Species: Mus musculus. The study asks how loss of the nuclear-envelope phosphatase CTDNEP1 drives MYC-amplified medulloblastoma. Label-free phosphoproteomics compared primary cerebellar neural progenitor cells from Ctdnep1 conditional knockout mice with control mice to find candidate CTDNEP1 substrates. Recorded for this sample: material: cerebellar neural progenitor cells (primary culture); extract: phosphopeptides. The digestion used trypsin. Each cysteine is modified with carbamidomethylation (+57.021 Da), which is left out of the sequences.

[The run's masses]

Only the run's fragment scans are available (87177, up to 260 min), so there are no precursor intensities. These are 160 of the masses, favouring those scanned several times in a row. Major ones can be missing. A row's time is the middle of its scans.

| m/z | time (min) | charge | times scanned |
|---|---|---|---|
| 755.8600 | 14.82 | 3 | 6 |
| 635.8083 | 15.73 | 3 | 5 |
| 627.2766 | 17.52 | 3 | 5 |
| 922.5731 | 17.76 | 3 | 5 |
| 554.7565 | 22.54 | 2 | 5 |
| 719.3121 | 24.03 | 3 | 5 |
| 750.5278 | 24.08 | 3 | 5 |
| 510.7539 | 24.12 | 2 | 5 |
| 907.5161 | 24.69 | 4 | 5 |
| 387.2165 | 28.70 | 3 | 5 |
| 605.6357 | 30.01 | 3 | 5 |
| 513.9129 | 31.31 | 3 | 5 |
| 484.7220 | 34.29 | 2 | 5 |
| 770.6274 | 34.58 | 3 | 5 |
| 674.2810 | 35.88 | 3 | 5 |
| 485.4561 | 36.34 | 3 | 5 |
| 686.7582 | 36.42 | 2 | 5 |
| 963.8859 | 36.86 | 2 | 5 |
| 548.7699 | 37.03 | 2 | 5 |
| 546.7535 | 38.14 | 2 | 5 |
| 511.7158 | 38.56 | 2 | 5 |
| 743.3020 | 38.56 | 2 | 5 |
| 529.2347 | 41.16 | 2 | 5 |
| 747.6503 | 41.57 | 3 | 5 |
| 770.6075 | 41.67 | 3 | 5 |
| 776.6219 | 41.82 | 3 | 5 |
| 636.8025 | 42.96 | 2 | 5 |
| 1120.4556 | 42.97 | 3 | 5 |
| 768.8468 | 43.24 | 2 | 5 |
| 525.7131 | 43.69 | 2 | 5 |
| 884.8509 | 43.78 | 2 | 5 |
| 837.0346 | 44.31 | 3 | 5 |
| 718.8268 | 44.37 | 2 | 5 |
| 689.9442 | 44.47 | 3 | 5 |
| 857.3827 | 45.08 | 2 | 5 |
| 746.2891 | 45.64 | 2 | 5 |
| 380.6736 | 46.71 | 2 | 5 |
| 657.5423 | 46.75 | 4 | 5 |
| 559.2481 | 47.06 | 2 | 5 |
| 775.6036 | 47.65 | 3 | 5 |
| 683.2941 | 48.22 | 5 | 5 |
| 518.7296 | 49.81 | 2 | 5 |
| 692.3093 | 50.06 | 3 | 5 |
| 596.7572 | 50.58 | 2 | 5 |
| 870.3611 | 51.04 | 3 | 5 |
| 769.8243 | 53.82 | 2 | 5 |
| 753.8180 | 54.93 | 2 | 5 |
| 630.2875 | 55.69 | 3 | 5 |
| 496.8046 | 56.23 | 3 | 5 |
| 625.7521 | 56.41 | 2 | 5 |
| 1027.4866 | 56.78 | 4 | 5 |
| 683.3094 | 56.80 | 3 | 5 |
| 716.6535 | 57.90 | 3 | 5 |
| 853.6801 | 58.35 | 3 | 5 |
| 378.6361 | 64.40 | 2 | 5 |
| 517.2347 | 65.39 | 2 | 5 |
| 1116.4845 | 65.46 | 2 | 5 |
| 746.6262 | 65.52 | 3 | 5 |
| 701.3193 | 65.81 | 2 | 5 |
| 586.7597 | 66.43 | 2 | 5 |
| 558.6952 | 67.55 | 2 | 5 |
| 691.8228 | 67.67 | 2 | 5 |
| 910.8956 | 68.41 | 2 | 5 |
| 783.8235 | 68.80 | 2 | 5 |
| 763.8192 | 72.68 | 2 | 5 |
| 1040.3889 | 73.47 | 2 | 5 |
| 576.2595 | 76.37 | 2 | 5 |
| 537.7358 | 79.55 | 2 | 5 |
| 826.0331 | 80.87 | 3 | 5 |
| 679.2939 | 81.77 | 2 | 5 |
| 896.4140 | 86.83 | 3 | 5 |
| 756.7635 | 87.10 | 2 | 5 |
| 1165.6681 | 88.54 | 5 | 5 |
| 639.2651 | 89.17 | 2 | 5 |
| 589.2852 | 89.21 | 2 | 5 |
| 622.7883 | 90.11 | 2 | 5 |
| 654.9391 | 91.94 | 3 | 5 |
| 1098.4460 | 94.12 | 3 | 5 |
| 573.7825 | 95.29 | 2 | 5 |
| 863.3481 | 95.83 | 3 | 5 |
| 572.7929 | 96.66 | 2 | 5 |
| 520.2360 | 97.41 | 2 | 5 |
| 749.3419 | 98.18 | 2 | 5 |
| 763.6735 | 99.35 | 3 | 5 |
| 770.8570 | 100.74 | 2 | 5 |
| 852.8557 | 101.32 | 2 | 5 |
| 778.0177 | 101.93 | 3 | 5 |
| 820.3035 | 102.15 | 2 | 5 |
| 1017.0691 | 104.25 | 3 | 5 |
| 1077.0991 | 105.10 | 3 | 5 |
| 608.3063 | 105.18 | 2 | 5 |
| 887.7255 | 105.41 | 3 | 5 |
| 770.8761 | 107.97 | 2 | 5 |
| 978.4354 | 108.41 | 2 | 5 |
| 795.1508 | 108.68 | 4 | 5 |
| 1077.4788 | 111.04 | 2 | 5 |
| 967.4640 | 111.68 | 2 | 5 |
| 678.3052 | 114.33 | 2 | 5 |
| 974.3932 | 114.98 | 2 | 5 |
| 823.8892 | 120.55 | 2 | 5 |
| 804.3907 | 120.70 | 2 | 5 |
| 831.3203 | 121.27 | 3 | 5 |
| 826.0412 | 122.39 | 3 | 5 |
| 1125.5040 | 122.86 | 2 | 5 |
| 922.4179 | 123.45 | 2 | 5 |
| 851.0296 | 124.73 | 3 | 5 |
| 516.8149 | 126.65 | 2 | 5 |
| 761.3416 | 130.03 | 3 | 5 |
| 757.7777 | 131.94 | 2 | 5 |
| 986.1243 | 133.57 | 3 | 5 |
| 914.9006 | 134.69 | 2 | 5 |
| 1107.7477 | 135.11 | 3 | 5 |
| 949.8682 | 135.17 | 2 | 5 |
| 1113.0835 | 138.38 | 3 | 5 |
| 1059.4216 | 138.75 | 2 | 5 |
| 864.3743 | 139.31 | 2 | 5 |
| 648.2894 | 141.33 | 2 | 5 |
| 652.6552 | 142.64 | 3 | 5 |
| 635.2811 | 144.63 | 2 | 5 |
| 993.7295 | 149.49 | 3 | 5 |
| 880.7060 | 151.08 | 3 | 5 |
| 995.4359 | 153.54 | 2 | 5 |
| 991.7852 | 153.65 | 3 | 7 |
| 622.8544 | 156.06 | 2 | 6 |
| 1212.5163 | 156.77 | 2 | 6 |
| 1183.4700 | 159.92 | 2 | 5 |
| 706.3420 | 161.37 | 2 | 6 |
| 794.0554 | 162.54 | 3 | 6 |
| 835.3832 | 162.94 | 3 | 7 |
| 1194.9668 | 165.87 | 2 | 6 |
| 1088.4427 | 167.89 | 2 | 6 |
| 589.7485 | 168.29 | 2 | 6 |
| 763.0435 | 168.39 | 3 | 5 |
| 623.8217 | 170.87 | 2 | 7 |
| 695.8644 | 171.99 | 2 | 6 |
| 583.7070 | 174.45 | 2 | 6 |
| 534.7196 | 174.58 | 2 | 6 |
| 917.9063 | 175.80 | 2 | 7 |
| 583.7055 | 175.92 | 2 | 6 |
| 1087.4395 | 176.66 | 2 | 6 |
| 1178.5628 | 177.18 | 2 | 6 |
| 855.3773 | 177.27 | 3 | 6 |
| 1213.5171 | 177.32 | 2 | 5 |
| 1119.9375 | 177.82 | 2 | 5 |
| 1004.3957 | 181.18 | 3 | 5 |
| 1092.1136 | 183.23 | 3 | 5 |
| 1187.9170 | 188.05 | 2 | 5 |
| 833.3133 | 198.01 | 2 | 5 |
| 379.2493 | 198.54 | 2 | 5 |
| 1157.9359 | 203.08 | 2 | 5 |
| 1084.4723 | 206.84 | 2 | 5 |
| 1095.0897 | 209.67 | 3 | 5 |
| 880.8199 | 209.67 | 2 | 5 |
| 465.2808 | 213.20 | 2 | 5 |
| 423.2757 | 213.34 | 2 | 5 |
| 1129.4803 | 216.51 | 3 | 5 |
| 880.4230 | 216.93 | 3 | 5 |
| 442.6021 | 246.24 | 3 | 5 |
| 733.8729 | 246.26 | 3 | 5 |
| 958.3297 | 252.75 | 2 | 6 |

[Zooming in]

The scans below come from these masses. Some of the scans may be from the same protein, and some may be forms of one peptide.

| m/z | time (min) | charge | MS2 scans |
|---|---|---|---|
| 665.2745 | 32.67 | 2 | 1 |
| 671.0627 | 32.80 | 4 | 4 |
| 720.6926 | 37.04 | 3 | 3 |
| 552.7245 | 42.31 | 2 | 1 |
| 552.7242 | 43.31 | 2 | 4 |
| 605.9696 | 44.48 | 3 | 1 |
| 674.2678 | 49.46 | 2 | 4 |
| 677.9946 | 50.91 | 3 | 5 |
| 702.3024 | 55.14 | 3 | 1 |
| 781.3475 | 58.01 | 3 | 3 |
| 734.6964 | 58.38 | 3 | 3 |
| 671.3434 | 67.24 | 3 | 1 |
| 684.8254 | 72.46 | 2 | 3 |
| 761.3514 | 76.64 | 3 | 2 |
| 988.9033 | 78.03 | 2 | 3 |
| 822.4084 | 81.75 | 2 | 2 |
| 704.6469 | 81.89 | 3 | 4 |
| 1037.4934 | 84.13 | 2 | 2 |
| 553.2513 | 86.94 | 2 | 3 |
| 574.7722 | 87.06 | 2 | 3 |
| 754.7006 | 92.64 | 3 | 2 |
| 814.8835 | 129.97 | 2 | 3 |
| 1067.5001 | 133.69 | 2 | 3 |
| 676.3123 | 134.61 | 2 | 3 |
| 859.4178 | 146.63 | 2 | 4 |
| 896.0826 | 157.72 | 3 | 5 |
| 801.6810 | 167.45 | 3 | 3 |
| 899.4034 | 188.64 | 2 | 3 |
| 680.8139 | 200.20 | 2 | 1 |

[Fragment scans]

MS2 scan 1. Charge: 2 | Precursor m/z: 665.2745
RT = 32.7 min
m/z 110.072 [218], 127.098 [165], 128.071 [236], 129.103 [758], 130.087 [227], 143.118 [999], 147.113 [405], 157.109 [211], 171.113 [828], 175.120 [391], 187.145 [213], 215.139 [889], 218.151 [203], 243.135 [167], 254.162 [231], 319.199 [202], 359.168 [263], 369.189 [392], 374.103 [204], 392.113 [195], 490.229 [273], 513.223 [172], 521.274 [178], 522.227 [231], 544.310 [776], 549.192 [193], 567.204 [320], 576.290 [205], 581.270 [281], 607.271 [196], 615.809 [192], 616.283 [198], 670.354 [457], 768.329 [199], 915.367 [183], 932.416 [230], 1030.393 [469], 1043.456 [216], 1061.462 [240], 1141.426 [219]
Top candidate: AVEDM[Oxidation]GS[Phospho]PQTAK 99%
From: Clustered mitochondria protein homolog (Cluh, Q5SW19)
Peak annotations:
y1-H2O+: 129.103
y1-NH3+: 130.087
a2+: 143.118
y1+: 147.113
b2+: 171.113
y2+: 218.151
y3+: 319.199
internal-EDM[Oxidation]-H2O: 374.103
internal-EDM[Oxidation]: 392.113
y5+: 544.310
p-H3PO4++: 616.283
y7-H3PO4+: 670.354
y7+: 768.329
y8+: 915.367
y9-H3PO4+: 932.416
y9+: 1030.393
y10-H3PO4+: 1061.462
y10-H2O+: 1141.426

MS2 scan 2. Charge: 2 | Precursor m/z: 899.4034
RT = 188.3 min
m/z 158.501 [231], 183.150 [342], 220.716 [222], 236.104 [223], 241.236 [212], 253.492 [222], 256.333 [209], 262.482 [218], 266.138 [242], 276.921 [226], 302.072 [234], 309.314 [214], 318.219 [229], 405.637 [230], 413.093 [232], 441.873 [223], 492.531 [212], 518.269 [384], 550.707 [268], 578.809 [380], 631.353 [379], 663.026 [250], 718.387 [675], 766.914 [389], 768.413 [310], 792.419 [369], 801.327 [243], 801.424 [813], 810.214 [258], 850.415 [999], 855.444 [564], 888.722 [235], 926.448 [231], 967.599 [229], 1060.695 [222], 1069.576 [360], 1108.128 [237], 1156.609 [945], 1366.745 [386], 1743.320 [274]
Top candidate: S[Phospho]PS[Phospho]PISTLSHLAGSAGR 99%
From: Metabotropic glutamate receptor 5 (Grm5, Q3UVX5)
Peak annotations:
y6+: 518.269
y12++: 578.809
y7+: 631.353
y15-H3PO4++: 718.387
y16-H3PO4++: 766.914
y8+: 768.413
p-H3PO4++: 850.415
y9+: 855.444
y11+: 1069.576
y12+: 1156.609
y14+: 1366.745

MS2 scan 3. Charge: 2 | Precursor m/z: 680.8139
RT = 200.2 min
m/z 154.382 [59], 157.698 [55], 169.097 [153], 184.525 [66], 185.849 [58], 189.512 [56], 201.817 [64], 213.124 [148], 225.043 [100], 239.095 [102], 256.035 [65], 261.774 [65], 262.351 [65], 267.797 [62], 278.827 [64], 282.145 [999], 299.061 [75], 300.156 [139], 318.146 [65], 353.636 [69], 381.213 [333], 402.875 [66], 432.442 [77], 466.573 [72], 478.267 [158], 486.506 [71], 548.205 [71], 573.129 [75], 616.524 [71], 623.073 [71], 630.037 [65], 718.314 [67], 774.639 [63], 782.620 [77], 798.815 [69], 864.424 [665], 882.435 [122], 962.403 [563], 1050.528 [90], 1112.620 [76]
Top candidate: [Acetyl]-AVSVPGYS[Phospho]PSFK 90%
From: Protein downstream neighbor of Son (Donson, Q9QXP4)
Peak annotations:
b2+: 213.124
b3-H2O+: 282.145
b3+: 300.156
internal-PGY: 318.146
y3+: 381.213
y4+: 478.267
y8-H3PO4+: 864.424
b9-H3PO4+: 882.435
y8+: 962.403
y10-H3PO4+: 1050.528

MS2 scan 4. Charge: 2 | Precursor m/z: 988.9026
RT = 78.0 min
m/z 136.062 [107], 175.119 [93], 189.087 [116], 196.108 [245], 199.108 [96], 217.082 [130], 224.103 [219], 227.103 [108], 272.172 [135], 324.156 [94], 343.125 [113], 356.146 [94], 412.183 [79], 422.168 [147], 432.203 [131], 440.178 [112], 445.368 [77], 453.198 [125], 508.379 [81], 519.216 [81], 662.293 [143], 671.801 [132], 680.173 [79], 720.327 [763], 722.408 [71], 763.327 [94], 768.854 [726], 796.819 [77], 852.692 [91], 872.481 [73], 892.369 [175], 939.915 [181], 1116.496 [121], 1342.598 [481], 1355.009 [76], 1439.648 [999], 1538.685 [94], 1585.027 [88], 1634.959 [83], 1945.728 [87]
Top candidate: SEGS[Phospho]PPPEEPEVTECPR 98%
From: Signal-induced proliferation-associated 1-like protein 2 (Sipa1l2, Q80TE4)
Peak annotations:
y1+: 175.119
a2+: 189.087
internal-PE-CO: 199.108
b2+: 217.082
internal-PE: 227.103
y2+: 272.172
internal-PPE: 324.156
b4-H3PO4+: 343.125
internal-PEE: 356.146
y3+: 432.203
b5-H3PO4+: 440.178
internal-PPEE: 453.198
y5+: 662.293
y11++: 671.801
y12++: 720.327
b8-H3PO4+: 763.327
y13++: 768.854
b9-H3PO4+: 892.369
p-H3PO4++: 939.915
y9+: 1116.496
y11+: 1342.598
y12+: 1439.648

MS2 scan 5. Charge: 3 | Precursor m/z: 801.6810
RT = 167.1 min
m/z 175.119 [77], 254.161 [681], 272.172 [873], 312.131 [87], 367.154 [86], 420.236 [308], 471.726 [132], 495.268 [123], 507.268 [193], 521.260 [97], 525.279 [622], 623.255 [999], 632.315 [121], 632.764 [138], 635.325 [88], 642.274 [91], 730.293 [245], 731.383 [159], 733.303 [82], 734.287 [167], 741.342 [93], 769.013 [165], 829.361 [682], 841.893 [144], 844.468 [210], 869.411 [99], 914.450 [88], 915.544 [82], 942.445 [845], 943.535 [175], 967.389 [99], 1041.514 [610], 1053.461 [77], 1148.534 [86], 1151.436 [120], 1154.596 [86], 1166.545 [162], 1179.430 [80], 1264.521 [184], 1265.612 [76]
Top candidate: MRGQDSGPLSS[Phospho]PGPFLAS[Phospho]EGPR 55% or MRGQDSGPLS[Phospho]SPGPFLAS[Phospho]EGPR 5%
From: Phosphatidylinositol N-acetylglucosaminyltransferase subunit P (Pigp, B8JK66), if the peptide is right
Peak annotations under the best match:
y1+: 175.119
y2-H2O+: 254.161
y2+: 272.172
b9++: 471.726
p-H3PO4+++: 769.013
b8+: 829.361
a9+: 914.450
b9+: 942.445

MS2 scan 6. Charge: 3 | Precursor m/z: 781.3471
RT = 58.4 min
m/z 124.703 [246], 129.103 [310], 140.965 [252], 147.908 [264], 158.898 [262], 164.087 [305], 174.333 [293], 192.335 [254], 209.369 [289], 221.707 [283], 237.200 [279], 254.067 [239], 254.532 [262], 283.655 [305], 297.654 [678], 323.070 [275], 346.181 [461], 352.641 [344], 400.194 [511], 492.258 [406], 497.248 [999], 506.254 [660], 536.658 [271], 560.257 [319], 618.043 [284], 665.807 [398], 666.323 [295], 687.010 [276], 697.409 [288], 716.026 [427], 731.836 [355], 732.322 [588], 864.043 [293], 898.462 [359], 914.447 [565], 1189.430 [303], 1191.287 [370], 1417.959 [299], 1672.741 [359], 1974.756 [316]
Top candidate: NREPPPPGS[Phospho]PPAS[Phospho]PGPQSPSTK 90%
From: Ral guanine nucleotide dissociation stimulator-like 3 (Rgl3, Q3UYI5)
Peak annotations:
y1-H2O+: 129.103
b5++: 297.654
b6++: 346.181
b3+: 400.194
b4+: 497.248
b10-H3PO4++: 506.254
y13++: 665.807
y9+: 898.462
b9-H3PO4+: 914.447

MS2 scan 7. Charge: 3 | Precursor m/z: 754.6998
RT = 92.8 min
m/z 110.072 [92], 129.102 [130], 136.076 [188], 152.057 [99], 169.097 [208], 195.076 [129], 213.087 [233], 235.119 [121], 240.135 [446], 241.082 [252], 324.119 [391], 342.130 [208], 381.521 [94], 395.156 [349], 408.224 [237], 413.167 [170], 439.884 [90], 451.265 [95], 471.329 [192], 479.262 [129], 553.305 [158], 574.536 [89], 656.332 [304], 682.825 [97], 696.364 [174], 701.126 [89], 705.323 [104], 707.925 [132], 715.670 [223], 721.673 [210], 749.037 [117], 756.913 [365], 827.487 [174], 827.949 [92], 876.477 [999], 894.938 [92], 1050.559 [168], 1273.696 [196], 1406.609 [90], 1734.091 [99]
Top candidate: [Acetyl]-S[Phospho]ETAPAAPAAPAPVEKT[Phospho]PVKK 70% or [Acetyl]-SET[Phospho]APAAPAAPAPVEKT[Phospho]PVKK 20%
From: Histone H1.3 (H1-3, P43277)
Peak annotations under the best match:
y1-H2O+: 129.102
internal-APA: 240.135
b2-H3PO4+: 241.082
b3-H3PO4+: 342.130
internal-PAAPA: 408.224
b4-H3PO4+: 413.167
y4+: 471.329
internal-PAAPAA: 479.262
y9++: 553.305
y14-H3PO4++: 707.925
y14++: 756.913
y17-H3PO4++: 827.487
y16++: 827.949
y17++: 876.477
y11+: 1273.696

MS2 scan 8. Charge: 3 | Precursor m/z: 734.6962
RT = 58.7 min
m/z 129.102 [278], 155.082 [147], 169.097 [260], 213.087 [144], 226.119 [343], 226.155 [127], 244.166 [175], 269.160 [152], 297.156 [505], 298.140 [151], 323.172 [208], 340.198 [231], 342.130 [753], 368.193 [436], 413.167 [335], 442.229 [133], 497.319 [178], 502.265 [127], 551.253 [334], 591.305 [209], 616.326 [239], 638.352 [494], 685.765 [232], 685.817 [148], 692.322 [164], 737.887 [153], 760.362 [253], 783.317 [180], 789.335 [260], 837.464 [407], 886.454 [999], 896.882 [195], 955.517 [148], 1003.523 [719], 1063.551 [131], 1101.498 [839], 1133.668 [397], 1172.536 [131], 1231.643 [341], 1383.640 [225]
Top candidate: [Acetyl]-SETAPAETAAPAPVEKS[Phospho]PAKK 60%
From: Histone H1.5 (H1-5, P43276), if the peptide is right
Peak annotations:
y1-H2O+: 129.102
internal-PAE: 298.140
b3-H2O+: 342.130
b4-H2O+: 413.167
y11++: 616.326
y14++: 737.887
y17-H3PO4++: 837.464
y17++: 886.454
y9+: 1063.551
y11-H3PO4+: 1133.668
y11+: 1231.643

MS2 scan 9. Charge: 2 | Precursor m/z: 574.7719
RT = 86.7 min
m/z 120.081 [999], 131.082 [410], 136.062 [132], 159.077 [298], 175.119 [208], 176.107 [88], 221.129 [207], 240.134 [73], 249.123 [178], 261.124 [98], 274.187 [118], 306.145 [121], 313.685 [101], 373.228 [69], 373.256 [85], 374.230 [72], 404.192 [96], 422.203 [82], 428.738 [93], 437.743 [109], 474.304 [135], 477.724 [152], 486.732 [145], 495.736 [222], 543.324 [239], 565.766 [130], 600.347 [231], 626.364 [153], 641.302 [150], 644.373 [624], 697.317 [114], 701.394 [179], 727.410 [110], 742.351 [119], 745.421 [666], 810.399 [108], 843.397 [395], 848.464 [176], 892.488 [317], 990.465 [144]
Top candidate: SAFTTS[Phospho]TVVR 98%
From: Metabotropic glutamate receptor 5 (Grm5, Q3UVX5)
Peak annotations:
F immonium: 120.081
a2+: 131.082
b2+: 159.077
y1+: 175.119
internal-FT-CO: 221.129
internal-FT: 249.123
y2+: 274.187
b3+: 306.145
y3+: 373.256
y7++: 422.203
y4+: 474.304
y8-H2O++: 486.732
y8++: 495.736
y5-H3PO4+: 543.324
p-H2O++: 565.766
y5+: 641.302
y6-H3PO4+: 644.373
y6+: 742.351
y7-H3PO4+: 745.421
y7+: 843.397
y8-H3PO4+: 892.488
y8+: 990.465

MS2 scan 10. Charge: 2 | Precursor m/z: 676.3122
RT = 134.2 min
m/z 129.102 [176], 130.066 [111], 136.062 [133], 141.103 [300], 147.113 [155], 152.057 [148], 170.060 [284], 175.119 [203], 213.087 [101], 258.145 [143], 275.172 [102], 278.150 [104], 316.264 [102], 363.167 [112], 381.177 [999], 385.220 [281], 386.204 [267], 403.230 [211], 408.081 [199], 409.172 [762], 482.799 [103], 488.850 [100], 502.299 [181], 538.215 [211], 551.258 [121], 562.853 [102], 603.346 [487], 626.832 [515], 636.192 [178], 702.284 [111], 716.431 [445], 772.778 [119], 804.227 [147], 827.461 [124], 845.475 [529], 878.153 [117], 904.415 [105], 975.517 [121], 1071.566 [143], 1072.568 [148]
Top candidate: [Gln->pyro-Glu]-QES[Phospho]VELTVQQK 99%
From: FYVE, RhoGEF and PH domain-containing protein 1 (Fgd1, P52734)
Peak annotations:
y1-H2O+: 129.102
y1+: 147.113
a2+: 213.087
y2-NH3+: 258.145
y2+: 275.172
y3-H2O+: 385.220
y3-NH3+: 386.204
y3+: 403.230
b3+: 408.081
b4-H3PO4+: 409.172
y4+: 502.299
b5-H3PO4+: 538.215
y5+: 603.346
b5+: 636.192
y6+: 716.431
y7-H2O+: 827.461
y7+: 845.475

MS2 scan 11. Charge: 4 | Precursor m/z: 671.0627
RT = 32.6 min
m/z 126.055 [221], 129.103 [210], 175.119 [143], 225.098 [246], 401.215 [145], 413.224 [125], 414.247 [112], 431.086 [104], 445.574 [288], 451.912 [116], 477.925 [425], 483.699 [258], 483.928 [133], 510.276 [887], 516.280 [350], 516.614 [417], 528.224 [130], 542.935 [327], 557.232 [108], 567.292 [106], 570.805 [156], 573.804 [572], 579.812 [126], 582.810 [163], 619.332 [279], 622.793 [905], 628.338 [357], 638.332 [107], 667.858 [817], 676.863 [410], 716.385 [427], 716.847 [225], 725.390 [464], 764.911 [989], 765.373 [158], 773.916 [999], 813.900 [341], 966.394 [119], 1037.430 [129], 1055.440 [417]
Top candidate: SHSGTSPDNTAPPPPPPRPQPS[Phospho]HSR 50% or SHSGTSPDNTAPPPPPPRPQPSHS[Phospho]R 40%
From: RalBP1-associated Eps domain-containing protein 1 (Reps1, O54916)
Peak annotations under the best match:
y1+: 175.119
b2+: 225.098
b10-H2O++: 483.699
b11++: 528.224
y14+++: 542.935
b6+: 557.232
y10-H3PO4++: 570.805
y11-H3PO4++: 619.332
y12-H3PO4++: 667.858
y13-H3PO4++: 716.385
y12++: 716.847
y14-H3PO4++: 764.911
y13++: 765.373
y14++: 813.900
b10-H2O+: 966.394
b11-H2O+: 1037.430
b11+: 1055.440

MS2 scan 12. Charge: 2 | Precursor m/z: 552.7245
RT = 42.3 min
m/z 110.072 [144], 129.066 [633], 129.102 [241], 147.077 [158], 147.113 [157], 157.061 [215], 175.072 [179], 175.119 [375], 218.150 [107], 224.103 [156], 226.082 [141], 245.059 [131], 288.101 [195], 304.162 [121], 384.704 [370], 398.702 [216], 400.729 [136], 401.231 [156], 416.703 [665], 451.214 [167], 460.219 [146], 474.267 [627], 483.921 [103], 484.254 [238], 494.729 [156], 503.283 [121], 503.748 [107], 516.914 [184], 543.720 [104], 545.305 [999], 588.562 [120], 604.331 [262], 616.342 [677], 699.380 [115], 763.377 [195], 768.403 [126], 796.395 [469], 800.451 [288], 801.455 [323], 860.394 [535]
Top candidate: SSS[Phospho]M[Oxidation]AAGLER 95%
From: BAR/IMD domain-containing adapter protein 2 (Baiap2, Q8BKX1)
Peak annotations:
internal-AG: 129.066
a2+: 147.077
b2-H2O+: 157.061
b2+: 175.072
y1+: 175.119
y2+: 304.162
y8-H3PO4++: 416.703
y9-H3PO4++: 460.219
y4+: 474.267
p-H2O++: 543.720
y5+: 545.305
y6+: 616.342
y7-CH4SO+: 699.380
y7+: 763.377

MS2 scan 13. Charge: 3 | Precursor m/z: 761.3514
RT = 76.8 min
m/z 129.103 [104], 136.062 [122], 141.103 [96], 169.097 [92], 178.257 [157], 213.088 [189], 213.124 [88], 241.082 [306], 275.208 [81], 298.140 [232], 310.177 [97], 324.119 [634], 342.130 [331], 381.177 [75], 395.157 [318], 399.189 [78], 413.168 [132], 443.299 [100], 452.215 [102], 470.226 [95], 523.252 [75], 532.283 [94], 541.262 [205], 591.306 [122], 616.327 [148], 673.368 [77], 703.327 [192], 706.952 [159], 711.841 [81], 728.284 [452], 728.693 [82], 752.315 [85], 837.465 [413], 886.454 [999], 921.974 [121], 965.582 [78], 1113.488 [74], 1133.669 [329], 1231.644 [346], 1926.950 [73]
Top candidate: [Acetyl]-S[Phospho]ETAPAETAAPAPVEKS[Phospho]PAKK 80% or [Acetyl]-SET[Phospho]APAETAAPAPVEKS[Phospho]PAKK 10%
From: Histone H1.5 (H1-5, P43276)
Peak annotations under the best match:
y1-H2O+: 129.103
internal-AP-CO: 141.103
internal-AP: 169.097
b2-H3PO4+: 241.082
y2+: 275.208
internal-PAE: 298.140
b3-H3PO4+: 342.130
internal-ETAP: 399.189
b4-H3PO4+: 413.168
y4+: 443.299
internal-PAETA: 470.226
y9++: 532.283
internal-PAETAA: 541.262
y11++: 616.327
p-H3PO4+++: 728.693
y17-H3PO4++: 837.465
y17++: 886.454
y18++: 921.974
y9-H3PO4+: 965.582
y11-H3PO4+: 1133.669
y11+: 1231.644
y19-NH3+: 1926.950

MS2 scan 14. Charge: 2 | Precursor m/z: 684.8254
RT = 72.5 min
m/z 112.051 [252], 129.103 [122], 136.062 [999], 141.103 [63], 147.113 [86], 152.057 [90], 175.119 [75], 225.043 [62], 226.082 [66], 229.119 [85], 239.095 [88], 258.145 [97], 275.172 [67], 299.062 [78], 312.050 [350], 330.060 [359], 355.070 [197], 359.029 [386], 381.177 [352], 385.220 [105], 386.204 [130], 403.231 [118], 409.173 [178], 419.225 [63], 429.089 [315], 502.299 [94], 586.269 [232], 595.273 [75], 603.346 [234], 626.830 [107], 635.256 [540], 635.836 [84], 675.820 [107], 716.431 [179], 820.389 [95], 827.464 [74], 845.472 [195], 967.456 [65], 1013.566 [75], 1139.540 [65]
Against scan 10, this peptide measures about 17.03 Da heavier. The peaks in common include scan 10's y1+, y2+, y3+, y4+, y5+, y6+ and y7+.
Top candidate: QES[Phospho]VELTVQQK 99%
From: FYVE, RhoGEF and PH domain-containing protein 1 (Fgd1, P52734)
Peak annotations:
y1-H2O+: 129.103
y1+: 147.113
y2-NH3+: 258.145
y2+: 275.172
y3-H2O+: 385.220
y3-NH3+: 386.204
y3+: 403.231
y4+: 502.299
y5+: 603.346
p-H3PO4++: 635.836
p-H2O++: 675.820
y6+: 716.431
y7-H2O+: 827.464
y7+: 845.472
y9-H3PO4+: 1013.566

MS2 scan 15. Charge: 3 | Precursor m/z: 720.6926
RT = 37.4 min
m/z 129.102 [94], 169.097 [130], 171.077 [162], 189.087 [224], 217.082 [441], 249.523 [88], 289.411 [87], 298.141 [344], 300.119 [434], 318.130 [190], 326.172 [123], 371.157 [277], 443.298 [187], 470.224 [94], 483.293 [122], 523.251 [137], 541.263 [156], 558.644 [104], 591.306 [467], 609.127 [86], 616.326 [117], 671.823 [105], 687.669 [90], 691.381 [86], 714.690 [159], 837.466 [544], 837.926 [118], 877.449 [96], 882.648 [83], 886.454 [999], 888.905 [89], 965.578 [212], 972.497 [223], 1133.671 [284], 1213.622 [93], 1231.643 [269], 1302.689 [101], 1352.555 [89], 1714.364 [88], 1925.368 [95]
Top candidate: SETAPAETAAPAPVEKS[Phospho]PAKK 90%
From: Histone H1.5 (H1-5, P43276)
Peak annotations:
y1-H2O+: 129.102
internal-AP: 169.097
a2+: 189.087
b2+: 217.082
internal-PAE: 298.141
b3-H2O+: 300.119
b3+: 318.130
internal-PVE: 326.172
b4-H2O+: 371.157
y4+: 443.298
internal-PAETA: 470.224
y9-H3PO4++: 483.293
internal-PAETAA: 541.263
y11++: 616.326
p-H2O+++: 714.690
y17-H3PO4++: 837.466
y16++: 837.926
y17-H2O++: 877.449
y17++: 886.454
y9-H3PO4+: 965.578
y19++: 972.497
y11-H3PO4+: 1133.671
y11+: 1231.643
y12+: 1302.689

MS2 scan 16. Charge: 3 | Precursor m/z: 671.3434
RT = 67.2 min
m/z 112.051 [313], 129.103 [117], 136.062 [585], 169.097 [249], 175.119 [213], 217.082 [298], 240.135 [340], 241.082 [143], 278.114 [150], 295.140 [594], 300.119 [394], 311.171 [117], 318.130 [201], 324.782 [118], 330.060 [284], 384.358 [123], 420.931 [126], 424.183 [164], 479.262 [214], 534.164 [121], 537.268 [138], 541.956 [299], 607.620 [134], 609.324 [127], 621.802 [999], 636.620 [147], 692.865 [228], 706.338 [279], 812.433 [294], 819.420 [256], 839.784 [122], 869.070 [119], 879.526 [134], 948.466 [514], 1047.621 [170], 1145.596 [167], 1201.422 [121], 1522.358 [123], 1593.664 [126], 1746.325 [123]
Top candidate: SETAPAAPAAPAPVEKT[Phospho]PVK 90%
From: Histone H1.3 (H1-3, P43277)
Peak annotations:
y1-H2O+: 129.103
b2+: 217.082
b3-H2O+: 300.119
b3+: 318.130
y13++: 692.865
y16++: 812.433
y8-H3PO4+: 879.526
y10-H3PO4+: 1047.621
y10+: 1145.596

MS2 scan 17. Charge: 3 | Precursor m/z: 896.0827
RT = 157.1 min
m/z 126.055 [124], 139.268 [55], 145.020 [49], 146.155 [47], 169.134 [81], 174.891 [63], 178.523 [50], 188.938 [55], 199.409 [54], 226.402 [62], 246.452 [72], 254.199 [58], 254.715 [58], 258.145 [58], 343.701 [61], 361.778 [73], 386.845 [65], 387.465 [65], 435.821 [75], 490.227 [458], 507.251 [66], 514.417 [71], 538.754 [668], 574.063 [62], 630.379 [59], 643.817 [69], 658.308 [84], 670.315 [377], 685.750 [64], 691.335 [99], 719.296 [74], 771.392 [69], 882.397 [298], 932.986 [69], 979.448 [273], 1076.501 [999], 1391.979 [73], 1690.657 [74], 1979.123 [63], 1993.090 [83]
Top candidate: S[Phospho]SSTGNLLDKDDLALPPPDYGTSSR 20% or SS[Phospho]STGNLLDKDDLALPPPDYGTSSR 15% or SSS[Phospho]TGNLLDKDDLALPPPDYGTSSR 15% or SSST[Phospho]GNLLDKDDLALPPPDYGTSSR 5%
From: BAR/IMD domain-containing adapter protein 2 (Baiap2, Q8BKX1), if the peptide is right
Peak annotations under the best match:
y9++: 490.227
y5+: 507.251
y10++: 538.754
y6+: 670.315
y8+: 882.397
y9+: 979.448
y10+: 1076.501

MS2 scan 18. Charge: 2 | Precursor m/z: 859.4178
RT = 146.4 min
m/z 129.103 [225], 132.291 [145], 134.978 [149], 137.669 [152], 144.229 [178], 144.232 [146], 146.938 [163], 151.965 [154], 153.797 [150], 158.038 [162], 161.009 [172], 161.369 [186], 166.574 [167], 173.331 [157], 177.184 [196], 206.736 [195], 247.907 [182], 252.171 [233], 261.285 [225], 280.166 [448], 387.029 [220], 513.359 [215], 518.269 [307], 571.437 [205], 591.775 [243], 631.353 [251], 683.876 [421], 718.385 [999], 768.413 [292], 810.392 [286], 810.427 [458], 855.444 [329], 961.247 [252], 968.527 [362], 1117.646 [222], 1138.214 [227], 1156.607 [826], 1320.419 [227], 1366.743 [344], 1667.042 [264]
Relative to scan 2, this peptide measures about 79.97 Da lighter. Shared peaks include scan 2's y6+, y7+, y8+, y9+, y12+ and y14+.
Top candidate: SPS[Phospho]PISTLSHLAGSAGR 75% or S[Phospho]PSPISTLSHLAGSAGR 25%
From: Metabotropic glutamate receptor 5 (Grm5, Q3UVX5)
Peak annotations under the best match:
y6+: 518.269
y7+: 631.353
y14++: 683.876
y15-H3PO4++: 718.385
y8+: 768.413
p-H3PO4++: 810.427
y9+: 855.444
y10+: 968.527
y12+: 1156.607
y14+: 1366.743

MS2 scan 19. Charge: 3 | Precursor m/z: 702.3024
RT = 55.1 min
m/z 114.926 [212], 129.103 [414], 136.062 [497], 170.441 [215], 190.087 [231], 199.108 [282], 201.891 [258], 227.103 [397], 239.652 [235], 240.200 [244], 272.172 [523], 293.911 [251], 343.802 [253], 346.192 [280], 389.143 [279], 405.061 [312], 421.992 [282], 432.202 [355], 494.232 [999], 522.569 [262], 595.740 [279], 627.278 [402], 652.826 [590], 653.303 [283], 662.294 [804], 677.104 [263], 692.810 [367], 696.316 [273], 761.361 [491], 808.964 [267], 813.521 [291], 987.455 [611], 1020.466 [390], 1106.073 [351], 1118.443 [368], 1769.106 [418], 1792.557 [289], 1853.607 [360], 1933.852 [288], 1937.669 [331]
Compared with scan 4, this peptide measures about 128.09 Da heavier. The peaks in common include scan 4's y2+, y3+ and y5+.
Top candidate: KSEGS[Phospho]PPPEEPEVTECPR 85%
From: Signal-induced proliferation-associated 1-like protein 2 (Sipa1l2, Q80TE4)
Peak annotations:
b2-NH3+: 199.108
y2+: 272.172
y3+: 432.202
y8++: 494.232
y5+: 662.294
y6+: 761.361
y8+: 987.455
b10-H3PO4+: 1020.466
b10+: 1118.443

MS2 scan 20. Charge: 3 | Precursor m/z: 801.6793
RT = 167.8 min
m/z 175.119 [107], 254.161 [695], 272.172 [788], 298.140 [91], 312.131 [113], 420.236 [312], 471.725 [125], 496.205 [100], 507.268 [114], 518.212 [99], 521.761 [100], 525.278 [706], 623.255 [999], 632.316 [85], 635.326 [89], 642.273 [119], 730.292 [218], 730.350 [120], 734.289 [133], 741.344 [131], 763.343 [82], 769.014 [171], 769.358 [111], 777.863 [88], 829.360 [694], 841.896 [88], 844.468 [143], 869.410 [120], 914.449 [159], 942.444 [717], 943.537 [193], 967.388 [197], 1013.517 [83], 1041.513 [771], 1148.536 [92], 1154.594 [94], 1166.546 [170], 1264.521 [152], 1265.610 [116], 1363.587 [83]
Top candidate: MRGQDSGPLSS[Phospho]PGPFLAS[Phospho]EGPR 50%
From: Phosphatidylinositol N-acetylglucosaminyltransferase subunit P (Pigp, B8JK66), if the peptide is right
Peak annotations:
y1+: 175.119
y2-H2O+: 254.161
y2+: 272.172
b9++: 471.725
p-H3PO4+++: 769.014
b8+: 829.360
a9+: 914.449
b9+: 942.444

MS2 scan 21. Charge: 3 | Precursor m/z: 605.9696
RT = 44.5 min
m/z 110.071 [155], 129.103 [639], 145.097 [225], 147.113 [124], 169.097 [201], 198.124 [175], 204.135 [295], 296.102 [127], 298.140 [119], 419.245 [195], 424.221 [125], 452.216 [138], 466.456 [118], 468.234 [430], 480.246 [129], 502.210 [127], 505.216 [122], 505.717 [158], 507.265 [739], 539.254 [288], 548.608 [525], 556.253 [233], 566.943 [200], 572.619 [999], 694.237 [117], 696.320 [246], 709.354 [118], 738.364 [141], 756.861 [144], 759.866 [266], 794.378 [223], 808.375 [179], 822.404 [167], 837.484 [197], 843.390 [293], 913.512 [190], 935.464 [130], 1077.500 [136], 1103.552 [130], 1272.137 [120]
Top candidate: TAPAETAAPAPVEKS[Phospho]PAK 90%
From: Histone H1.5 (H1-5, P43276)
Peak annotations:
y1-H2O+: 129.103
a2+: 145.097
y1+: 147.113
internal-PAE: 298.140
y8-H3PO4++: 419.245
b5-H2O+: 452.216
y8++: 468.234
y16+++: 548.608
y14++: 738.364
y16++: 822.404
y8-H3PO4+: 837.484
y8+: 935.464
y10+: 1103.552

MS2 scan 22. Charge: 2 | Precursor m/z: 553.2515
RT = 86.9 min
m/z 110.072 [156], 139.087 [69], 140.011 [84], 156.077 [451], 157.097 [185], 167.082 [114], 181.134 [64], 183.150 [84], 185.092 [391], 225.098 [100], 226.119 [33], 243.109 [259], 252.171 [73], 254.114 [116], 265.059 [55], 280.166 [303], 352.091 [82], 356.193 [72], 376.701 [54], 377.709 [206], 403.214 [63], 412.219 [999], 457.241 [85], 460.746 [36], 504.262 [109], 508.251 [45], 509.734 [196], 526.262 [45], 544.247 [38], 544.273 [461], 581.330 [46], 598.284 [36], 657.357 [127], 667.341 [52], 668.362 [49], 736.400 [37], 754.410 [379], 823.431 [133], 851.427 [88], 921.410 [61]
Top candidate: SPS[Phospho]PISTLSH 99%
From: Metabotropic glutamate receptor 5 (Grm5, Q3UVX5)
Peak annotations:
H immonium: 110.072
y1+: 156.077
a2+: 157.097
b2-H2O+: 167.082
b2+: 185.092
y2-H2O+: 225.098
y2+: 243.109
b3-H3PO4+: 254.114
internal-PS[Phospho]: 265.059
b3+: 352.091
y3+: 356.193
y7++: 377.709
y8-H3PO4++: 412.219
y4+: 457.241
y9-H3PO4++: 460.746
p-H3PO4++: 504.262
y9++: 509.734
y5-H2O+: 526.262
p-H2O++: 544.247
y5+: 544.273
y6+: 657.357
y7-H2O+: 736.400
y7+: 754.410
y8-H3PO4+: 823.431
y8+: 921.410

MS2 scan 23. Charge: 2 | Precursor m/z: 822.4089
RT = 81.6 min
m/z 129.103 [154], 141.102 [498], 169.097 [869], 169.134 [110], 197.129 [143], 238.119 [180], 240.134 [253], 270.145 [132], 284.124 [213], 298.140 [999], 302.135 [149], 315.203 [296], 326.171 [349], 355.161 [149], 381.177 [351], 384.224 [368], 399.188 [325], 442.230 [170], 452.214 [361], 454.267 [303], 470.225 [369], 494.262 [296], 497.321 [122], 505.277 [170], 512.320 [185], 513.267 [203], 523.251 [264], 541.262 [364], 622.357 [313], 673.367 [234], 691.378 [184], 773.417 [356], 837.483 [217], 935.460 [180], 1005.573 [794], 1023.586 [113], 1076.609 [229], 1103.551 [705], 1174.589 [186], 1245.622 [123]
Top candidate: PAETAAPAPVEKS[Phospho]PAK 99%
From: Histone H1.5 (H1-5, P43276)
Peak annotations:
y1-H2O+: 129.103
a2+: 141.102
b2+: 169.097
internal-PV-CO: 169.134
internal-PV: 197.129
internal-AAP: 240.134
a3+: 270.145
internal-AET-H2O: 284.124
b3+: 298.140
internal-AET: 302.135
y3+: 315.203
internal-PVE: 326.171
b4-H2O+: 381.177
y4-H3PO4+: 384.224
b4+: 399.188
a5+: 442.230
b5-H2O+: 452.214
internal-PVEK: 454.267
b5+: 470.225
internal-PAPVE: 494.262
y5-H3PO4+: 512.320
a6+: 513.267
b6-H2O+: 523.251
b6+: 541.262
internal-PAPVEK: 622.357
p-H3PO4++: 773.417
y8-H3PO4+: 837.483
y8+: 935.460
y10-H3PO4+: 1005.573
y11-H3PO4+: 1076.609
y10+: 1103.551
y11+: 1174.589
y12+: 1245.622

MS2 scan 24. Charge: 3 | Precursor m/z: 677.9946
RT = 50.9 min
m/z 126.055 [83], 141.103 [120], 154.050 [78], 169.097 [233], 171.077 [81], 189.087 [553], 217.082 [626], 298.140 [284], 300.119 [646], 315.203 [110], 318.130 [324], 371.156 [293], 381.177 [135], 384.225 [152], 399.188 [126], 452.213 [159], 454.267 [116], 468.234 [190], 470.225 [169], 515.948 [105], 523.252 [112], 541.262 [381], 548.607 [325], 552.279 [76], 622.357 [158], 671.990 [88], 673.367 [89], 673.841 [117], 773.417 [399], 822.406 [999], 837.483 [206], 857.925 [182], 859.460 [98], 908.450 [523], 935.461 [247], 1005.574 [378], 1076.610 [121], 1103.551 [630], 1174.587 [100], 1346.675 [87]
Relative to scan 15, the neutral mass is about 128.09 Da lighter. Shared peaks include scan 15's b2+ and b3+. Shifted by that mass, divided by the ion's charge: scan 15's y4+ to 315.203 (y3+ here), y11+ to 1103.551 (y10+ here), y11++ to 552.279 (y10++ here), y12+ to 1174.587 (y11+ here), y17++ to 822.406 (y16++ here).
Top candidate: SETAPAETAAPAPVEKS[Phospho]PAK 90%
From: Histone H1.5 (H1-5, P43276)
Peak annotations:
internal-AP-CO: 141.103
internal-AP: 169.097
a2+: 189.087
b2+: 217.082
internal-PAE: 298.140
b3-H2O+: 300.119
y3+: 315.203
b3+: 318.130
b4-H2O+: 371.156
y4-H3PO4+: 384.225
internal-ETAP: 399.188
internal-PVEK: 454.267
y8++: 468.234
internal-PAETA: 470.225
internal-PAETAA: 541.262
y10++: 552.279
internal-PAPVEK: 622.357
p-H2O+++: 671.990
y13++: 673.841
y16-H3PO4++: 773.417
y16++: 822.406
y8-H3PO4+: 837.483
y17++: 857.925
y18-H3PO4++: 859.460
y18++: 908.450
y8+: 935.461
y10-H3PO4+: 1005.574
y11-H3PO4+: 1076.610
y10+: 1103.551
y11+: 1174.587
y13+: 1346.675

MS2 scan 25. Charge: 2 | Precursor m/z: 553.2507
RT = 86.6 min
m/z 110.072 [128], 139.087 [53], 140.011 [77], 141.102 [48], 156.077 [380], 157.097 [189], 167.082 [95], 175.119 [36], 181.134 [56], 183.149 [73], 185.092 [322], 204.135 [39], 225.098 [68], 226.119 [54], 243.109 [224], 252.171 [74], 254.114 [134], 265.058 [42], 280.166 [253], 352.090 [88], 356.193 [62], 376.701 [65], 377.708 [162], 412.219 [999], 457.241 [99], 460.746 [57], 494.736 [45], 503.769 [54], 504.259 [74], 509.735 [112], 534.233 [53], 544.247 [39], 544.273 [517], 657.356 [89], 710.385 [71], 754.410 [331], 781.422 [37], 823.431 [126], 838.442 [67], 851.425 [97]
Same precursor as scan 22 and at about the same time. Shared peaks include that scan's y2+, y3+, y4+, y5+, y6+, y7+, y7++ and y9++.
Top candidate: SPS[Phospho]PISTLSH 99%
From: Metabotropic glutamate receptor 5 (Grm5, Q3UVX5)
Peak annotations:
H immonium: 110.072
y1+: 156.077
a2+: 157.097
b2-H2O+: 167.082
b2+: 185.092
y2-H2O+: 225.098
y2+: 243.109
b3-H3PO4+: 254.114
internal-PS[Phospho]: 265.058
b3+: 352.090
y3+: 356.193
y7++: 377.708
y8-H3PO4++: 412.219
y4+: 457.241
y9-H3PO4++: 460.746
p-H3PO4++: 504.259
y9++: 509.735
p-H2O++: 544.247
y5+: 544.273
y6+: 657.356
y7+: 754.410
y8-H3PO4+: 823.431

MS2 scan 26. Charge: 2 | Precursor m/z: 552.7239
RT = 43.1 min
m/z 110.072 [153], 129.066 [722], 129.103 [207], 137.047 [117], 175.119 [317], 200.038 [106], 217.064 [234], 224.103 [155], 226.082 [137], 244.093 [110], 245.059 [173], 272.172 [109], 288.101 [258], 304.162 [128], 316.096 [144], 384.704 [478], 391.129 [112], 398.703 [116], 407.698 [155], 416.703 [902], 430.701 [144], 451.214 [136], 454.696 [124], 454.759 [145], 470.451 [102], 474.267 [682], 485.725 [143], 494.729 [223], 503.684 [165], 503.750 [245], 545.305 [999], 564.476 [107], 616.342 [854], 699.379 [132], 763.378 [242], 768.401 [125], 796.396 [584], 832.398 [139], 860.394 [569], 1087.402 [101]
Same precursor as scan 12. The peaks in common include scan 12's y1+, y2+, y4+, y5+, y6+ and y7+.
Top candidate: SSS[Phospho]M[Oxidation]AAGLER 95%
From: BAR/IMD domain-containing adapter protein 2 (Baiap2, Q8BKX1)
Peak annotations:
internal-AG: 129.066
y1+: 175.119
b3-H3PO4+: 244.093
y2+: 304.162
b4-H3PO4+: 391.129
y8-H3PO4++: 416.703
y4+: 474.267
y5+: 545.305
y6+: 616.342
y7-CH4SO+: 699.379
y7+: 763.378
y8-H3PO4+: 832.398

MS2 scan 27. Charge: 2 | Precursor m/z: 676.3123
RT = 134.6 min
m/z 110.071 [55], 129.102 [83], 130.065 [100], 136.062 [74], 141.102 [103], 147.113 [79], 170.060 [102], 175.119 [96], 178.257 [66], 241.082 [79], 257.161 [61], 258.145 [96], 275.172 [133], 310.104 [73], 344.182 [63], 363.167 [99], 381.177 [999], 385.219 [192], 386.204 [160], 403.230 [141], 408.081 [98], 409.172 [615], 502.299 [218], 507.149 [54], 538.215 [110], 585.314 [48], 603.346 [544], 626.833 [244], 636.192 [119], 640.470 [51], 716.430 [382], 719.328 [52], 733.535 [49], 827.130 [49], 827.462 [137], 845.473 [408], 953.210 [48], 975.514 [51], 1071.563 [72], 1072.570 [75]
The same precursor as scan 10 and at about the same time. Recurring here: that scan's b5+, y1+, y2+, y3+, y4+, y5+, y6+ and y7+.
Top candidate: [Gln->pyro-Glu]-QES[Phospho]VELTVQQK 99%
From: FYVE, RhoGEF and PH domain-containing protein 1 (Fgd1, P52734)
Peak annotations:
y1-H2O+: 129.102
y1+: 147.113
b2+: 241.082
y2-H2O+: 257.161
y2-NH3+: 258.145
y2+: 275.172
b3-H3PO4+: 310.104
internal-ELT: 344.182
y3-H2O+: 385.219
y3-NH3+: 386.204
y3+: 403.230
b3+: 408.081
b4-H3PO4+: 409.172
y4+: 502.299
b4+: 507.149
b5-H3PO4+: 538.215
y5+: 603.346
b5+: 636.192
y6+: 716.430
y7-H2O+: 827.462
y7+: 845.473

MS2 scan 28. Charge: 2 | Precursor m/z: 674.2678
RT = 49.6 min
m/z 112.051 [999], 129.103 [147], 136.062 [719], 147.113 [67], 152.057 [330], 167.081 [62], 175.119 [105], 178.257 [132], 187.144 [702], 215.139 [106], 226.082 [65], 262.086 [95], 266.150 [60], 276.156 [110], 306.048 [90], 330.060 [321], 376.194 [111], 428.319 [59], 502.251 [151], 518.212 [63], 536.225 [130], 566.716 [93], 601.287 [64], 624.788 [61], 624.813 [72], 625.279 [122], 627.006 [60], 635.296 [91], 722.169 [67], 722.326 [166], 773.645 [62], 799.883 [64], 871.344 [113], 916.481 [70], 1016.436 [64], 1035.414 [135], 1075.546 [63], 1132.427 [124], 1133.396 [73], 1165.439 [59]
Top candidate: TLS[Phospho]DESVCSNR 98%
From: Signal-induced proliferation-associated 1-like protein 2 (Sipa1l2, Q80TE4)
Peak annotations:
y1+: 175.119
a2+: 187.144
b2+: 215.139
y3+: 376.194
y4-H2O+: 518.212
y4+: 536.225
p-H3PO4++: 625.279
y5+: 635.296
y6+: 722.326
y9-H3PO4+: 1035.414
y9+: 1133.396

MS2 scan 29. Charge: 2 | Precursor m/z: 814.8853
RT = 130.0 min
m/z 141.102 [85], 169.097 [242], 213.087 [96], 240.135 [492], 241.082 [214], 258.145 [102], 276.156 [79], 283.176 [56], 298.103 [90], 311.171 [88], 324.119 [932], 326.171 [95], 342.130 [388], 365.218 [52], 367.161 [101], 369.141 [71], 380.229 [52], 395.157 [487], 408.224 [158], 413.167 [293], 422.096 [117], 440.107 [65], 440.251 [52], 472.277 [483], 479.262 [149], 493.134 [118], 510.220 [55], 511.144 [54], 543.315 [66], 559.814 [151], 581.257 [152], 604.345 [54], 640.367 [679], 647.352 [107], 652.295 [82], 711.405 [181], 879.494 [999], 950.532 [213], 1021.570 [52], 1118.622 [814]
Top candidate: [Acetyl]-S[Phospho]ETAPAAPAAPAPVEK 95% or [Acetyl]-SET[Phospho]APAAPAAPAPVEK 5%
From: Histone H1.3 (H1-3, P43277)
Peak annotations under the best match:
internal-AP-CO: 141.102
internal-AP: 169.097
internal-APA: 240.135
b2-H3PO4+: 241.082
y2-H2O+: 258.145
y2+: 276.156
internal-APAA: 311.171
internal-PVE: 326.171
b3-H3PO4+: 342.130
internal-PAPV: 365.218
internal-PAAPA: 408.224
b4-H3PO4+: 413.167
b3-H2O+: 422.096
b3+: 440.107
y9++: 440.251
y4+: 472.277
internal-PAAPAA: 479.262
b4-H2O+: 493.134
b5-H3PO4+: 510.220
b4+: 511.144
y5+: 543.315
y12++: 559.814
b6-H3PO4+: 581.257
y6+: 640.367
b7-H3PO4+: 652.295
y7+: 711.405
y9+: 879.494
y10+: 950.532
y11+: 1021.570
y12+: 1118.622

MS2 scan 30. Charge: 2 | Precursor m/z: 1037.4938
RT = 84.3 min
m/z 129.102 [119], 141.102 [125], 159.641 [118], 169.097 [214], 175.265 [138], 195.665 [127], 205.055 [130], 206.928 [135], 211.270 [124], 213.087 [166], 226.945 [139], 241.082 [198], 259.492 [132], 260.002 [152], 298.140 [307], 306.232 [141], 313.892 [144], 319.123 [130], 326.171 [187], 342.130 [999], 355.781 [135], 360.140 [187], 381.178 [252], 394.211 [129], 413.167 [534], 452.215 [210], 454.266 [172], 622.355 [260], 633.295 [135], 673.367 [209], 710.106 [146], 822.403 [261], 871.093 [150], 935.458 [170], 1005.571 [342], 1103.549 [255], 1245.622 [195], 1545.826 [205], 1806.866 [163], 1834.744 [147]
Against scan 24, the neutral mass is about 42.01 Da heavier. The peaks in common include that scan's y8+, y10+ and y16++. Moved by the same mass: that scan's b3+ to 360.140.
Top candidate: [Acetyl]-SETAPAETAAPAPVEKS[Phospho]PAK 90%
From: Histone H1.5 (H1-5, P43276)
Peak annotations:
y1-H2O+: 129.102
internal-AP-CO: 141.102
internal-AP: 169.097
b2-H2O+: 241.082
internal-PAE: 298.140
internal-PVE: 326.171
b3-H2O+: 342.130
b3+: 360.140
b4-H2O+: 413.167
internal-PVEK: 454.266
internal-PAPVEK: 622.355
y16++: 822.403
y8+: 935.458
y10-H3PO4+: 1005.571
y10+: 1103.549
y12+: 1245.622
y16-H3PO4+: 1545.826

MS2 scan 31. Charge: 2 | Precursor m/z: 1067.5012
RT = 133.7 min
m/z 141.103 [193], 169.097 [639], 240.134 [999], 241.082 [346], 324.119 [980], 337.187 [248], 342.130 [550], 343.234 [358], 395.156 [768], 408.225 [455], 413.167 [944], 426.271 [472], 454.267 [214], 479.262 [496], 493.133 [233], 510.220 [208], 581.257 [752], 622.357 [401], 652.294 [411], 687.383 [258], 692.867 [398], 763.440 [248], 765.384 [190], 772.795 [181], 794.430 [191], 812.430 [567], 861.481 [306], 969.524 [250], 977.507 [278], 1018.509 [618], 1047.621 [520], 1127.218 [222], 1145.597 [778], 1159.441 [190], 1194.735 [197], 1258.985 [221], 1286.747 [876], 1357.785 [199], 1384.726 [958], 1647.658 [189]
Against scan 16, the neutral mass is about 121.98 Da heavier. The peaks in common include that scan's y10+, y13++ and y16++.
Top candidate: [Acetyl]-S[Phospho]ETAPAAPAAPAPVEKT[Phospho]PVK 90% or [Acetyl]-SET[Phospho]APAAPAAPAPVEKT[Phospho]PVK 10%
From: Histone H1.3 (H1-3, P43277)
Peak annotations under the best match:
internal-AP-CO: 141.103
internal-AP: 169.097
internal-APA: 240.134
b2-H3PO4+: 241.082
internal-PAAP: 337.187
b3-H3PO4+: 342.130
y3+: 343.234
internal-PAAPA: 408.225
b4-H3PO4+: 413.167
y4-H3PO4+: 426.271
internal-PVEK: 454.267
internal-PAAPAA: 479.262
b4-H2O+: 493.133
b5-H3PO4+: 510.220
b6-H3PO4+: 581.257
internal-PAPVEK: 622.357
b7-H3PO4+: 652.294
y13++: 692.867
y16-H3PO4++: 763.440
y16++: 812.430
y8+: 977.507
p-H3PO4++: 1018.509
y10-H3PO4+: 1047.621
y10+: 1145.597
y13-H3PO4+: 1286.747
y14-H3PO4+: 1357.785
y13+: 1384.726

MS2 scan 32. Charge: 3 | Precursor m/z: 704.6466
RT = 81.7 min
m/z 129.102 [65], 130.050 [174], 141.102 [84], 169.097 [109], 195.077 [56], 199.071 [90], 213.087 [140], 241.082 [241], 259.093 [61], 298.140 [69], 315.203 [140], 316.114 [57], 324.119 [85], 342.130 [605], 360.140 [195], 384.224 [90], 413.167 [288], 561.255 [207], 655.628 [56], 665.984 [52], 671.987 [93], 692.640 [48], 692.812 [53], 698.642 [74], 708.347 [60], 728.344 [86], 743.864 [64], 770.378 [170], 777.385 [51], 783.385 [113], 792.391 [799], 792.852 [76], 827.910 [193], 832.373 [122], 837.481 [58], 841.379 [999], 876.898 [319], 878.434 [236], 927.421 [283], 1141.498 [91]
Top candidate: S[Phospho]ETAPAETAAPAPVEKS[Phospho]PAK 50% or SET[Phospho]APAETAAPAPVEKS[Phospho]PAK 5%
From: Histone H1.5 (H1-5, P43276), if the peptide is right
Peak annotations under the best match:
y1-H2O+: 129.102
b2-H3PO4+: 199.071
y3+: 315.203
y4-H3PO4+: 384.224
p-H3PO4+++: 671.987
p-H2O+++: 698.642
y8-H3PO4+: 837.481

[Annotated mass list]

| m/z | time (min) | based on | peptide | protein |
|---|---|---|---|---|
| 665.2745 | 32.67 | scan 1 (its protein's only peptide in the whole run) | AVEDM[Oxidation]GS[Phospho]PQTAK | Cluh (rests on one peptide) |
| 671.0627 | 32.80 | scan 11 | SHSGTSPDNTAPPPPPPRPQPS[Phospho]HSR (site uncertain) | Reps1 |
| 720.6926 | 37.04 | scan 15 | SETAPAETAAPAPVEKS[Phospho]PAKK | H1-5 |
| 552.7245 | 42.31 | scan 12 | SSS[Phospho]M[Oxidation]AAGLER | Baiap2 |
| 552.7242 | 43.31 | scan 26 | SSS[Phospho]M[Oxidation]AAGLER | Baiap2 |
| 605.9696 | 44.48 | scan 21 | TAPAETAAPAPVEKS[Phospho]PAK | H1-5 |
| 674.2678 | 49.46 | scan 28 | TLS[Phospho]DESVCSNR | Sipa1l2 |
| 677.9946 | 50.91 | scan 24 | SETAPAETAAPAPVEKS[Phospho]PAK | H1-5 |
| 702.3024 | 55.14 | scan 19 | KSEGS[Phospho]PPPEEPEVTECPR | Sipa1l2 |
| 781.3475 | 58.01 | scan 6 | NREPPPPGS[Phospho]PPAS[Phospho]PGPQSPSTK | Rgl3 |
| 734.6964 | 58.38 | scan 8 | [Acetyl]-SETAPAETAAPAPVEKS[Phospho]PAKK (uncertain) | H1-5, if the peptide is right |
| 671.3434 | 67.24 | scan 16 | SETAPAAPAAPAPVEKT[Phospho]PVK | H1-3 |
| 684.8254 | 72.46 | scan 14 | QES[Phospho]VELTVQQK | Fgd1 |
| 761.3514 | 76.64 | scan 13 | [Acetyl]-S[Phospho]ETAPAETAAPAPVEKS[Phospho]PAKK (site uncertain) | H1-5 |
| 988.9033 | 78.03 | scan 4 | SEGS[Phospho]PPPEEPEVTECPR | Sipa1l2 |
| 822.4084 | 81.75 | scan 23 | PAETAAPAPVEKS[Phospho]PAK | H1-5 |
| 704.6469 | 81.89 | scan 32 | S[Phospho]ETAPAETAAPAPVEKS[Phospho]PAK (uncertain) | H1-5, if the peptide is right |
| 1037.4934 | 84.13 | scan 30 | [Acetyl]-SETAPAETAAPAPVEKS[Phospho]PAK | H1-5 |
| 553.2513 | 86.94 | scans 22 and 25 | SPS[Phospho]PISTLSH | Grm5 |
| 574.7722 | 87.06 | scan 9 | SAFTTS[Phospho]TVVR | Grm5 |
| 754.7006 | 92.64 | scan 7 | [Acetyl]-S[Phospho]ETAPAAPAAPAPVEKT[Phospho]PVKK (site uncertain) | H1-3 |
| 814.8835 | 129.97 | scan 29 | [Acetyl]-S[Phospho]ETAPAAPAAPAPVEK (site uncertain) | H1-3 |
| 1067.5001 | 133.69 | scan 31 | [Acetyl]-S[Phospho]ETAPAAPAAPAPVEKT[Phospho]PVK (site uncertain) | H1-3 |
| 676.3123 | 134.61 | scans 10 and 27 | [Gln->pyro-Glu]-QES[Phospho]VELTVQQK | Fgd1 |
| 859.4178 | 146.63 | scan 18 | SPS[Phospho]PISTLSHLAGSAGR (site uncertain) | Grm5 |
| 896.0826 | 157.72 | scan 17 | S[Phospho]SSTGNLLDKDDLALPPPDYGTSSR (only a guess) | Baiap2, if the peptide is right |
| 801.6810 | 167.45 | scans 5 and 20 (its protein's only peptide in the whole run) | MRGQDSGPLSS[Phospho]PGPFLAS[Phospho]EGPR (uncertain) | Pigp, if the peptide is right (rests on one peptide) |
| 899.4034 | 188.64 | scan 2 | S[Phospho]PS[Phospho]PISTLSHLAGSAGR | Grm5 |
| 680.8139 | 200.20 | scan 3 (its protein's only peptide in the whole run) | [Acetyl]-AVSVPGYS[Phospho]PSFK | Donson (rests on one peptide) |

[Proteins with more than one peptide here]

- Scans 2, 9, 18, 22 and 25: 3 peptides of Metabotropic glutamate receptor 5 (Grm5, Q3UVX5). These scans cover residues 834-843 and 1014-1030 of its 1203 residues.
- Scans 4, 19 and 28: 3 peptides of Signal-induced proliferation-associated 1-like protein 2 (Sipa1l2, Q80TE4). These scans cover residues 1402-1419 and 1486-1496 of its 1722 residues.
- Scans 7, 16, 29 and 31: 3 peptides of Histone H1.3 (H1-3, P43277). These scans cover residues 2-22 of its 221 residues.
- Scans 13, 15, 21, 23, 24 and 30: 4 peptides of Histone H1.5 (H1-5, P43276). These scans cover residues 2-22 of its 223 residues. Scans 8 and 32 may belong here too.